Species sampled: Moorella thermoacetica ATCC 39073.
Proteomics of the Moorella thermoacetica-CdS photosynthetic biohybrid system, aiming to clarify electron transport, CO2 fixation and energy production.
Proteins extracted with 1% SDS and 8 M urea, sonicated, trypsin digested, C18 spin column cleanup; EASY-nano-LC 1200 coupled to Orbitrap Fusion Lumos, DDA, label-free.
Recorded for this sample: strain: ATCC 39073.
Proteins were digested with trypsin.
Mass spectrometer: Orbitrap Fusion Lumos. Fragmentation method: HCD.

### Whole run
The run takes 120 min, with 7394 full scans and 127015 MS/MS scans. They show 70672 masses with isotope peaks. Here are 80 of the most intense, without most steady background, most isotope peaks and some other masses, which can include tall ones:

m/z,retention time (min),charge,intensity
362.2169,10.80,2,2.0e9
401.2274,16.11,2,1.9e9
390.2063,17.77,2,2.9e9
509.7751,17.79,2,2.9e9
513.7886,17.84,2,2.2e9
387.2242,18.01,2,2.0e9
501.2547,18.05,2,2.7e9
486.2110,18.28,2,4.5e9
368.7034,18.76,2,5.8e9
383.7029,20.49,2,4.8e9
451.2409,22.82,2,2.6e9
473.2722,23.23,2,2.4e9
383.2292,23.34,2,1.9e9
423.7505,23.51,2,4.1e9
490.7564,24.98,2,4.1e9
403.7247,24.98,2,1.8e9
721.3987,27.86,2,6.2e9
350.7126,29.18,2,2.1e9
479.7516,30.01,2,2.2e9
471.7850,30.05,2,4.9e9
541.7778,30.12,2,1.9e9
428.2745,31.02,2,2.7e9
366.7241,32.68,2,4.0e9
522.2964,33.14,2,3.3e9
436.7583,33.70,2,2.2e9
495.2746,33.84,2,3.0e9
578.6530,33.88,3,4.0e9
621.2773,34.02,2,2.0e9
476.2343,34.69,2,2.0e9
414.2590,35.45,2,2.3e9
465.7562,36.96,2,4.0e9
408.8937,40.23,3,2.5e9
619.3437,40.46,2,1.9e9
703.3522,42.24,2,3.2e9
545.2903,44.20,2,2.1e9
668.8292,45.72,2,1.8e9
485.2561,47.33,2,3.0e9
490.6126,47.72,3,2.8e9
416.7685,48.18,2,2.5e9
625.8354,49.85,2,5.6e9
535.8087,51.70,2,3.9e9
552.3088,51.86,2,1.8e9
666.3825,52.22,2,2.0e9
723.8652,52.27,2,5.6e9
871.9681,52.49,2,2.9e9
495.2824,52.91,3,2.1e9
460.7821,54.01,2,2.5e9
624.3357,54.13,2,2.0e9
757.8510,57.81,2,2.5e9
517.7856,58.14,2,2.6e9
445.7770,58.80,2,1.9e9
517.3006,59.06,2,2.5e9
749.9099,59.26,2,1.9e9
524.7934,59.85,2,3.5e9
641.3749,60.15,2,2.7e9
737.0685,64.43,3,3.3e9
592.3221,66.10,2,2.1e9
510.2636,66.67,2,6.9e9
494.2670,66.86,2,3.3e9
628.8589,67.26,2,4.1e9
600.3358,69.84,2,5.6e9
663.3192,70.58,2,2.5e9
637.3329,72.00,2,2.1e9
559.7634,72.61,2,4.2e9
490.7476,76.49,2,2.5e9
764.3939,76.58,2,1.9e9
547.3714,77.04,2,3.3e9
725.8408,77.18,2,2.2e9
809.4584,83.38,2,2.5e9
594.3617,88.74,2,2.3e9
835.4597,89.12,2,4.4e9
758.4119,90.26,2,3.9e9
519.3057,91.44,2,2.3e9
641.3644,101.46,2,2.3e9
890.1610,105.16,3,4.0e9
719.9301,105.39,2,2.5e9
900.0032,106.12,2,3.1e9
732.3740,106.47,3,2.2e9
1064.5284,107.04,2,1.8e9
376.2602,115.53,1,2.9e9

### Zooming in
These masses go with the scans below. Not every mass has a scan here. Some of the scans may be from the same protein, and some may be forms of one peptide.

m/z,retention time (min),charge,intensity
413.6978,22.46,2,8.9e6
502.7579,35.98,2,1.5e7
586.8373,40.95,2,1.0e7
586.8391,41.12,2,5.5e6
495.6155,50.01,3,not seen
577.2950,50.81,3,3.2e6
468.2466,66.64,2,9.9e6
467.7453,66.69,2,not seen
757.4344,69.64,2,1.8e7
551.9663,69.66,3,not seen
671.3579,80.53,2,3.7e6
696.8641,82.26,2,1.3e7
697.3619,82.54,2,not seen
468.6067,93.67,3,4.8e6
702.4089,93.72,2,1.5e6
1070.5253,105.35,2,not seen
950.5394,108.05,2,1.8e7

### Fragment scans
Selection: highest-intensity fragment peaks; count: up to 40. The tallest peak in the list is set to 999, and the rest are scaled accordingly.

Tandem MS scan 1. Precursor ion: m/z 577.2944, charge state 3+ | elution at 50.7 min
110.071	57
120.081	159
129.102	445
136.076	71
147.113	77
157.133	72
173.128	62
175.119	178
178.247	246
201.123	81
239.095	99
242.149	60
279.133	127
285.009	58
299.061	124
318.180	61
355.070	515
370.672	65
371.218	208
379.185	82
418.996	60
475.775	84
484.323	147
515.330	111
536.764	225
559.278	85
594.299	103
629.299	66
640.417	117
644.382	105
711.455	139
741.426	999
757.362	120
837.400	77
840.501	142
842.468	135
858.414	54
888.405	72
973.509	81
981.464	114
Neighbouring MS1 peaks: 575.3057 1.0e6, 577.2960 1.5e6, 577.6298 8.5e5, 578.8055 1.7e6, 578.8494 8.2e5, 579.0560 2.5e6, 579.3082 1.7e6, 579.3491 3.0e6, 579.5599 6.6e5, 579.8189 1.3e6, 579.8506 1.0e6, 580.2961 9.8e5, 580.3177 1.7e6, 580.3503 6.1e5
Annotation: 175.12 = y1 +R; 515.33 = y4 +NLI; 741.43 = y6 +PE; 371.22 = y6++; 842.47 = y7 +T; 973.51 = y8 +M; 629.30 = b5; 757.36 = b6 +Q; 379.19 = b6++; 888.41 = b7 +M; 370.67 = b6-NH3++; 110.07 = imm H; 120.08 = imm F
Plausible peptides:
  KHDTFQMTPENLIR (prob. 99%)

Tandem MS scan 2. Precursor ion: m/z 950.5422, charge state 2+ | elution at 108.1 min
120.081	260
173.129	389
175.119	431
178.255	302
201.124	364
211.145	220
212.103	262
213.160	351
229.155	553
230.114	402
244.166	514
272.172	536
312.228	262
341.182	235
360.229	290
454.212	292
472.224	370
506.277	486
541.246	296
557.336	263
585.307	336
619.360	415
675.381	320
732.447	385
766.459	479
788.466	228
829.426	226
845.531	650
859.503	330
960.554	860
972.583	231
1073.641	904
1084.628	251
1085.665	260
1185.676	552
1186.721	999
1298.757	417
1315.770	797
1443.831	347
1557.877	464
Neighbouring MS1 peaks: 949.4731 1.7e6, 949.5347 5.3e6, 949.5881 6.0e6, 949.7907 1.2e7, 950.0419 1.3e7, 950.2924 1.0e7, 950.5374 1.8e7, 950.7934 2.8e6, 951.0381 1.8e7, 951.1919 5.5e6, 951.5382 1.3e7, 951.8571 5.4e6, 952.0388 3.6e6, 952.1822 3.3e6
Annotation: 175.12 = y1 +R; 506.28 = y4 +TMV; 619.36 = y5 +I; 732.45 = y6 +L; 845.53 = y7 +L; 960.55 = y8 +D; 1073.64 = y9 +L; 1186.72 = y10 +L; 1315.77 = y11 +E; 1443.83 = y12 +Q; 1557.88 = y13 +N; 230.11 = b3 +AGT; 585.31 = b6 +LNQ; 1298.76 = y11-NH3; 212.10 = b3-H2O
Plausible peptides:
  AGTLNQELLDLLITMVR (prob. 90%)

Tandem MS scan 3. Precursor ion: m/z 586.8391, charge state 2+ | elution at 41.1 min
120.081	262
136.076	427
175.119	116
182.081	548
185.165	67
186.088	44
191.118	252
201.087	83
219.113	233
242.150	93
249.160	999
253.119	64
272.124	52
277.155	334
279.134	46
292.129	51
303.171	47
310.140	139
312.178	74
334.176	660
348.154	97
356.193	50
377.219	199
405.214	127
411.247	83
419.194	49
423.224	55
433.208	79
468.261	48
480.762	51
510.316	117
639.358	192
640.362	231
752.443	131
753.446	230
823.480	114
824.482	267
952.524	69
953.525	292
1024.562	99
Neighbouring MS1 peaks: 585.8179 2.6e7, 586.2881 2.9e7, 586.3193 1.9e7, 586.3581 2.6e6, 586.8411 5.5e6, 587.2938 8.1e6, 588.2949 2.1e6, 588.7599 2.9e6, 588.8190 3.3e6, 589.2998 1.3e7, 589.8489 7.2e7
Annotation: 186.09 = b2 +AN; 952.52 = b11-NH3
Plausible peptides:
  ANILISGGVGSGK (prob. 50%)
  something unlisted (prob. 50%)

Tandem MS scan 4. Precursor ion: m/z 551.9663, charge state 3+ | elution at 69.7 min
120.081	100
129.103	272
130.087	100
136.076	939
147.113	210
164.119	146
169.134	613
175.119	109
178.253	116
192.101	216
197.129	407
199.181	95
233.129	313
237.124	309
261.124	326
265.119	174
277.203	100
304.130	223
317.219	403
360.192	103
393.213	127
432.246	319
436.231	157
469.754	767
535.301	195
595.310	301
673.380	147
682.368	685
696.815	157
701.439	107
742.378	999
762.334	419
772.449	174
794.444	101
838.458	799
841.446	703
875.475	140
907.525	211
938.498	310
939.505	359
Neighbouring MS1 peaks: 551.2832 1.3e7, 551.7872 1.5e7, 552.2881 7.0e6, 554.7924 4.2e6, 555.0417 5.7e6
Annotation: 147.11 = y1 +K; 673.38 = y5; 772.45 = y6 +V; 130.09 = y1-NH3; 129.10 = a2; 120.08 = imm F
Plausible peptides:
  GVNFHDLVVWRPSK (prob. 60%)
  something unlisted (prob. 40%)
Another precursor seems to contribute: YTGVFVFNR/2 at m/z 551.79, with 175.12 = y1; 265.12 = b2; 436.23 = y3; 535.30 = y4; 682.37 = y5; 838.46 = y7; 939.51 = y8

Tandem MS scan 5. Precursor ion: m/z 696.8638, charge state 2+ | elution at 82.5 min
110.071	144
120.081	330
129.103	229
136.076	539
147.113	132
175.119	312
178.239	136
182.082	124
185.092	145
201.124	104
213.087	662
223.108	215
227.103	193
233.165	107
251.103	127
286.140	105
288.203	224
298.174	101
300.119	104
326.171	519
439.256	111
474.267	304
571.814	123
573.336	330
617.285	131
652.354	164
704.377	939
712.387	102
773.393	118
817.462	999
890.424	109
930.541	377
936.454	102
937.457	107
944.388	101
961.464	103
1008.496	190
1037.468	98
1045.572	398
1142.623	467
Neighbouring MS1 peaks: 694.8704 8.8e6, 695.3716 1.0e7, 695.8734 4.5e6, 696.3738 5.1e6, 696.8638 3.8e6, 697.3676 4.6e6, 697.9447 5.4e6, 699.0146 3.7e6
Annotation: 175.12 = y1 +R; 288.20 = y2 +I; 474.27 = y4 +GE; 573.34 = y5 +V; 704.38 = y6 +M; 817.46 = y7 +I; 930.54 = y8 +I; 1045.57 = y9 +D; 1142.62 = y10 +P; 571.81 = y10++; 251.10 = b2 +YS; 223.11 = a2; 185.09 = int. SP; 213.09 = int. PD; 286.14 = int. VGE; 300.12 = int. SPD; 326.17 = int. PDI; 439.26 = int. PDII; 136.08 = imm Y
Plausible peptides:
  YSPDIIMVGEIR (prob. 99%)

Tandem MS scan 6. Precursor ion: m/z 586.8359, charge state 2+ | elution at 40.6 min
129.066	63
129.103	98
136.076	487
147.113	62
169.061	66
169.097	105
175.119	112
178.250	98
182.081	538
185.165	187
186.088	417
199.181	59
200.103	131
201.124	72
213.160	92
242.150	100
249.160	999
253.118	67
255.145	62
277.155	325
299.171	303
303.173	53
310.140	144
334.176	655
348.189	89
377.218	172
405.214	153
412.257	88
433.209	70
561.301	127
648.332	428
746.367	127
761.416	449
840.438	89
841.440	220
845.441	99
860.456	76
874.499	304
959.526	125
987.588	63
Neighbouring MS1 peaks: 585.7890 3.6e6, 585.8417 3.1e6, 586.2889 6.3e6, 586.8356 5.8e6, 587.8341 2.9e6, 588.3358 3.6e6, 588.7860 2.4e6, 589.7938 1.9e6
Annotation: 147.11 = y1 +K; 348.19 = y4 +GSG; 561.30 = y7 +GGV; 648.33 = y8 +S; 761.42 = y9 +I; 874.50 = y10 +L; 987.59 = y11 +I; 186.09 = b2 +AN; 299.17 = b3 +I; 412.26 = b4 +L; 129.10 = y1-H2O; 169.06 = b2-NH3
Plausible peptides:
  ANILISGGVGSGK (prob. 99%)

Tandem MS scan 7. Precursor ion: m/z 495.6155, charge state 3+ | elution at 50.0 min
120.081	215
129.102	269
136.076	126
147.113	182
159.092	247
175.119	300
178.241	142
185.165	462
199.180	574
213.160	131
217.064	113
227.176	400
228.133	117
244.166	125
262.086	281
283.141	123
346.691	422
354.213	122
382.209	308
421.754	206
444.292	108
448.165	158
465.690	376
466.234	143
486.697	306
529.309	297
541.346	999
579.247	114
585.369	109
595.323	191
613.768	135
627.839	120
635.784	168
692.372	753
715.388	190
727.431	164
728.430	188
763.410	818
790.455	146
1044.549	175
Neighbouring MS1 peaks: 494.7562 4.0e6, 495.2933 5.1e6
Annotation: 175.12 = y1 +R; 529.31 = y4 +PEK; 715.39 = y5 +W; 1044.55 = y8 +TEV; 213.16 = b2 +IV; 185.17 = a2; 159.09 = imm W
Plausible peptides:
  IVQVTEVWPEKR via the M+1 peak (prob. 85%)
  something unlisted (prob. 15%)

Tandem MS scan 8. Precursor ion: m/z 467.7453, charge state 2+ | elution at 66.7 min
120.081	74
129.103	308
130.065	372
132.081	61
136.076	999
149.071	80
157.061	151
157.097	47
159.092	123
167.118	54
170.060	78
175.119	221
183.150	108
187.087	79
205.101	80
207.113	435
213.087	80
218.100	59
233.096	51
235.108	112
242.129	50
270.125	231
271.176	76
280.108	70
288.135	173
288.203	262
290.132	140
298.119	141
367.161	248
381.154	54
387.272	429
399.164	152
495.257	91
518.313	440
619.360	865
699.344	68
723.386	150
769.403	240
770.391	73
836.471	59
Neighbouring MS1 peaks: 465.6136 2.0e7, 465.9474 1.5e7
Annotation: 175.12 = y1 +R; 288.20 = y2 +L; 387.27 = y3 +V; 518.31 = y4 +M; 619.36 = y5 +T; 271.18 = y2-NH3; 298.12 = b2-H2O; 399.16 = b3-H2O; 288.14 = a2; 159.09 = imm W
Plausible peptides:
  EWTMVLR (prob. 99%)

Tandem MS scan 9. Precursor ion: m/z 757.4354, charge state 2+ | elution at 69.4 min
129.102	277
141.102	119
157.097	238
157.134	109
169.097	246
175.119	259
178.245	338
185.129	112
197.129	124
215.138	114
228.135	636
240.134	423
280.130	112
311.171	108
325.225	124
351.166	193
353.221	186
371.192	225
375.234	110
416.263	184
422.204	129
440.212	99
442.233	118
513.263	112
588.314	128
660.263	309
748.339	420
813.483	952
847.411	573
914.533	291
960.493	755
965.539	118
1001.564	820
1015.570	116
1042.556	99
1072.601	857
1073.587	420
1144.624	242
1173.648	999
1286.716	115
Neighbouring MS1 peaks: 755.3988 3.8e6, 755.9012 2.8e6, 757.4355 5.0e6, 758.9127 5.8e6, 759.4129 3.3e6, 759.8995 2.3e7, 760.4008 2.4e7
Annotation: 175.12 = y1 +R; 375.23 = y3 +SI; 813.48 = y7; 914.53 = y8 +T; 1001.56 = y9 +S; 1072.60 = y10 +A; 1173.65 = y11 +T; 157.10 = b2 +GV; 228.14 = b3 +A; 129.10 = a2; 157.13 = int. AL-CO; 185.13 = int. AL; 197.13 = int. LT-H2O; 215.14 = int. LT
Plausible peptides:
  GVALTASTPIVESIR (prob. 99%)

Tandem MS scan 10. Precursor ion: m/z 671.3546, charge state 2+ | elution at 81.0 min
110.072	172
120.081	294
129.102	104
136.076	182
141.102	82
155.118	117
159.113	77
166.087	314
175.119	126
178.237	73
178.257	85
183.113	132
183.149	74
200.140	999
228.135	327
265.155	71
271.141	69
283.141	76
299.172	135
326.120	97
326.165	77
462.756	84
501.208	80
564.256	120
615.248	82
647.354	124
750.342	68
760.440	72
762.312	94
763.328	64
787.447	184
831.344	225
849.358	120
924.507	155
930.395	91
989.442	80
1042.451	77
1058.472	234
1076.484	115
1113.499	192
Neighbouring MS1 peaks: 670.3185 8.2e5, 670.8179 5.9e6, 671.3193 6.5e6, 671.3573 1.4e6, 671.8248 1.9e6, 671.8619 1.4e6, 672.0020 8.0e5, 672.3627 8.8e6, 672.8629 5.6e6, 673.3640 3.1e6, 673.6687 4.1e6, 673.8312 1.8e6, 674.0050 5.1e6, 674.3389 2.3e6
Annotation: 175.12 = y1 +R; 787.45 = y6; 924.51 = y7 +H; 462.76 = y7++; 271.14 = b3 +GVN; 129.10 = a2; 110.07 = imm H; 120.08 = imm F
Plausible peptides:
  GVNFHDLVVWR (prob. 75%)
  something unlisted (prob. 25%)

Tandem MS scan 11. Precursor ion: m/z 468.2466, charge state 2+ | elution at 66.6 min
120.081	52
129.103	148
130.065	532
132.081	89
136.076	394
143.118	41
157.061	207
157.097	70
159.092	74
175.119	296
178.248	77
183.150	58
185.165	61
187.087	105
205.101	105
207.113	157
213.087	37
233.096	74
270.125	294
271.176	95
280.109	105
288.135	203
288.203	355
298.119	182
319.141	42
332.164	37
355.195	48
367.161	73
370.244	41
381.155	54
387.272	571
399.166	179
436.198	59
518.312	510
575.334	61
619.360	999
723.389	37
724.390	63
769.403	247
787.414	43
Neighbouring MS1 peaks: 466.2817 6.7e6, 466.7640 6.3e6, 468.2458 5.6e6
Annotation: 175.12 = y1 +R; 288.20 = y2 +L; 387.27 = y3 +V; 518.31 = y4 +M; 619.36 = y5 +T; 271.18 = y2-NH3; 370.24 = y3-NH3; 298.12 = b2-H2O; 399.17 = b3-H2O; 288.14 = a2; 205.10 = int. TM-CO; 233.10 = int. TM; 332.16 = int. TMV; 159.09 = imm W
Plausible peptides:
  EWTMVLR via the M+1 peak (prob. 99%)

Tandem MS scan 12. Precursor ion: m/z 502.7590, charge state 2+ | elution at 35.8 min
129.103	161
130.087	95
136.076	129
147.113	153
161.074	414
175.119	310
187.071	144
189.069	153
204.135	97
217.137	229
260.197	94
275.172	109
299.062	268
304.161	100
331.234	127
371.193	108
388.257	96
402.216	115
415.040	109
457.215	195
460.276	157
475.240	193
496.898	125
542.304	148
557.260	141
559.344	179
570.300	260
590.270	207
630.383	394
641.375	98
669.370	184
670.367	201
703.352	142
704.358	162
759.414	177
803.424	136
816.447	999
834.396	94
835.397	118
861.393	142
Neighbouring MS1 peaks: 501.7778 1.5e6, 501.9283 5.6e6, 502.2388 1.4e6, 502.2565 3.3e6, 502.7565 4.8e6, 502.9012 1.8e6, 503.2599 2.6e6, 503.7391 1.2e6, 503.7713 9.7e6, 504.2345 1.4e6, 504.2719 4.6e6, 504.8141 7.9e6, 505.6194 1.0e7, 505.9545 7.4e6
Annotation: 147.11 = y1 +K; 260.20 = y2 +I; 331.23 = y3 +A; 460.28 = y4 +E; 559.34 = y5 +V; 630.38 = y6 +A; 816.45 = y8 +GE; 189.07 = b2 +GM; 129.10 = y1-H2O; 130.09 = y1-NH3; 161.07 = a2; 371.19 = int. AVEA
Plausible peptides:
  GMGEAVEAIK (prob. 99%)
Another precursor seems to contribute: RQDGIVMIDYHR/3 at m/z 501.59, with 175.12 = y1; 457.22 = b4; 475.24 = y3; 570.30 = b5; 590.27 = y4; 669.37 = b6; 703.35 = y5; 834.40 = y6

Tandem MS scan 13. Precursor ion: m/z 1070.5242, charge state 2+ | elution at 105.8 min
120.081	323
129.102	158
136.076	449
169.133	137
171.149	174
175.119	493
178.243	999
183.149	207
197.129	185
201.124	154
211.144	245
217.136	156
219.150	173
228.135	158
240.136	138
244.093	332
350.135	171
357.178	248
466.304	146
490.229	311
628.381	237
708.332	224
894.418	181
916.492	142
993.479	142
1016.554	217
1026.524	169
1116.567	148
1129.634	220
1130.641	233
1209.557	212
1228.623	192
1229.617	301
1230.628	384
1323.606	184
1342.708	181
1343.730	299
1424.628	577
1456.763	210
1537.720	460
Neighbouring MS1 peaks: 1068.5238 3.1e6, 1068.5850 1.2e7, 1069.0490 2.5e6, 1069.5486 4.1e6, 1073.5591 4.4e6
Annotation: 175.12 = y1 +R; 708.33 = y6; 894.42 = y7 +W; 993.48 = y8 +V; 1209.56 = y10 +SE; 1323.61 = y11 +N; 1424.63 = y12 +T; 1537.72 = y13 +I; 490.23 = b4; 1228.62 = b11-H2O; 1229.62 = b11-NH3; 219.15 = a2; 357.18 = int. QDI; 120.08 = imm F; 1230.63 = b11-NH3 M+1
Plausible peptides:
  FVQDIITNSEVWGEEAFR (prob. 99%)

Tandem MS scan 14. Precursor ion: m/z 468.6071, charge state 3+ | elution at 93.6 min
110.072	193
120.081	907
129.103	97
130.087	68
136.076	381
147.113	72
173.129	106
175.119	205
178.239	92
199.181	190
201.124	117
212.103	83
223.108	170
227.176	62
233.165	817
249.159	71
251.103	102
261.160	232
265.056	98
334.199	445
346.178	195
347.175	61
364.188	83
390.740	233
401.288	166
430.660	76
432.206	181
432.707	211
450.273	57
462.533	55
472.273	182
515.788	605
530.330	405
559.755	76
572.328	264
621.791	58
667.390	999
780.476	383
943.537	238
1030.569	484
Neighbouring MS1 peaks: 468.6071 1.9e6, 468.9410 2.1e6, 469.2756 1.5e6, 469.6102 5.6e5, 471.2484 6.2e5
Annotation: 175.12 = y1 +R; 401.29 = y3 +IL; 530.33 = y4 +E; 667.39 = y5 +H; 334.20 = y5++; 780.48 = y6 +I; 390.74 = y6++; 943.54 = y7 +Y; 472.27 = y7++; 1030.57 = y8 +S; 515.79 = y8++; 572.33 = y9++ +I; 261.16 = b2 +FL; 233.17 = a2; 173.13 = int. IS-CO; 199.18 = int. LI-CO; 201.12 = int. IS; 223.11 = int. SY-CO; 227.18 = int. LI; 251.10 = int. SY; 346.18 = int. ISY-H2O; 364.19 = int. ISY; 110.07 = imm H; 120.08 = imm F; 136.08 = imm Y
Plausible peptides:
  FLISYIHEILR (prob. 99%)

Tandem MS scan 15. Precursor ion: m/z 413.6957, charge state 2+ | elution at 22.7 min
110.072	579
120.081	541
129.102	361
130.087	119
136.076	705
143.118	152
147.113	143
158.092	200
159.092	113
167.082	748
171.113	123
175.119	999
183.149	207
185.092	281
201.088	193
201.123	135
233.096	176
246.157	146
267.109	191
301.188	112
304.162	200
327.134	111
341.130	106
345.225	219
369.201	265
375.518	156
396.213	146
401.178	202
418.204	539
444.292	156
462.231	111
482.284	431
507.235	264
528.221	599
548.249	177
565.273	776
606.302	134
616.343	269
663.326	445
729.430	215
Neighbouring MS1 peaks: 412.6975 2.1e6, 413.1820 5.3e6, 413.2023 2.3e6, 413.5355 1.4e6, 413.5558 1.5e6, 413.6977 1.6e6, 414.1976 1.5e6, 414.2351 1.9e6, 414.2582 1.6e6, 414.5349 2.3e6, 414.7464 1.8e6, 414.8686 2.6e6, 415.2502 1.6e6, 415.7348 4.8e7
Annotation: 175.12 = y1 +R; 507.24 = y4 +NMS; 606.30 = y5 +V; 663.33 = y6 +G; 158.09 = y1-NH3; 136.08 = imm Y
Plausible peptides:
  YGVNMSR (prob. 90%)

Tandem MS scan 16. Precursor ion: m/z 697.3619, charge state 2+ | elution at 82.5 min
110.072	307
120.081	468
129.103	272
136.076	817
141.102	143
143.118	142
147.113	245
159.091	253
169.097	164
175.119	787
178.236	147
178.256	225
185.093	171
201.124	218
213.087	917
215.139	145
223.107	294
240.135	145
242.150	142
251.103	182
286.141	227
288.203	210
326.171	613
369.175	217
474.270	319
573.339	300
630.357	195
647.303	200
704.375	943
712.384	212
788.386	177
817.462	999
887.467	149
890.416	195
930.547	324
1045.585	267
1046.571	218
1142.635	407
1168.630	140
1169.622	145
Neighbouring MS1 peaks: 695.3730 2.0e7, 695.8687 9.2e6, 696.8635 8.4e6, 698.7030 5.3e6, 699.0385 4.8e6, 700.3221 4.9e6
Annotation: 175.12 = y1 +R; 288.20 = y2 +I; 474.27 = y4 +GE; 573.34 = y5 +V; 704.38 = y6 +M; 817.46 = y7 +I; 930.55 = y8 +I; 1045.59 = y9 +D; 1142.64 = y10 +P; 251.10 = b2 +YS; 223.11 = a2; 185.09 = int. SP; 213.09 = int. PD; 286.14 = int. VGE; 326.17 = int. PDI; 136.08 = imm Y
Plausible peptides:
  YSPDIIMVGEIR via the M+1 peak (prob. 99%)

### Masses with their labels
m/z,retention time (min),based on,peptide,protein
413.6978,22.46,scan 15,YGVNMSR,Type II secretion system protein E (Q2RLM0)
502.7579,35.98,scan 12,GMGEAVEAIK,Type II secretion system protein E (Q2RLM0)
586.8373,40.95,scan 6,ANILISGGVGSGK,Type II secretion system protein E (Q2RLM0)
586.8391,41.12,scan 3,ANILISGGVGSGK (only a guess),"Type II secretion system protein E (Q2RLM0), if the peptide is right"
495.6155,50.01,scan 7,IVQVTEVWPEKR via the M+1 peak,Type II secretion system protein E (Q2RLM0)
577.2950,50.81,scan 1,KHDTFQMTPENLIR,Type II secretion system protein E (Q2RLM0)
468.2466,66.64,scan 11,EWTMVLR via the M+1 peak,Type II secretion system protein E (Q2RLM0)
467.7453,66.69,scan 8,EWTMVLR,Type II secretion system protein E (Q2RLM0)
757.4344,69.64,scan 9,GVALTASTPIVESIR,Type II secretion system protein E (Q2RLM0)
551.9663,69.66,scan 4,GVNFHDLVVWRPSK (uncertain),"Type II secretion system protein E (Q2RLM0), if the peptide is right"
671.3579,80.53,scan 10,GVNFHDLVVWR (uncertain),"Type II secretion system protein E (Q2RLM0), if the peptide is right"
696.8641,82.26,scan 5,YSPDIIMVGEIR,Type II secretion system protein E (Q2RLM0)
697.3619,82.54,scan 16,YSPDIIMVGEIR via the M+1 peak,Type II secretion system protein E (Q2RLM0)
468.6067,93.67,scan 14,FLISYIHEILR,Type II secretion system protein E (Q2RLM0)
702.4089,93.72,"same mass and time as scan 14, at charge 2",FLISYIHEILR,Type II secretion system protein E (Q2RLM0)
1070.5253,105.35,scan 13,FVQDIITNSEVWGEEAFR,Type II secretion system protein E (Q2RLM0)
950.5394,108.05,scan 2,AGTLNQELLDLLITMVR,Type II secretion system protein E (Q2RLM0)

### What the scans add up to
- Scans 1, 2, 5, 6, 7, 8, 9, 11, 12, 13, 14, 15 and 16: 11 peptides of Type II secretion system protein E (Moth_0335, Q2RLM0). These scans cover residues 32-49, 159-173, 189-226, 229-241, 247-257, 301-322, 388-399 and 438-444 of its 452 residues. Scans 3, 4 and 10 may belong here too.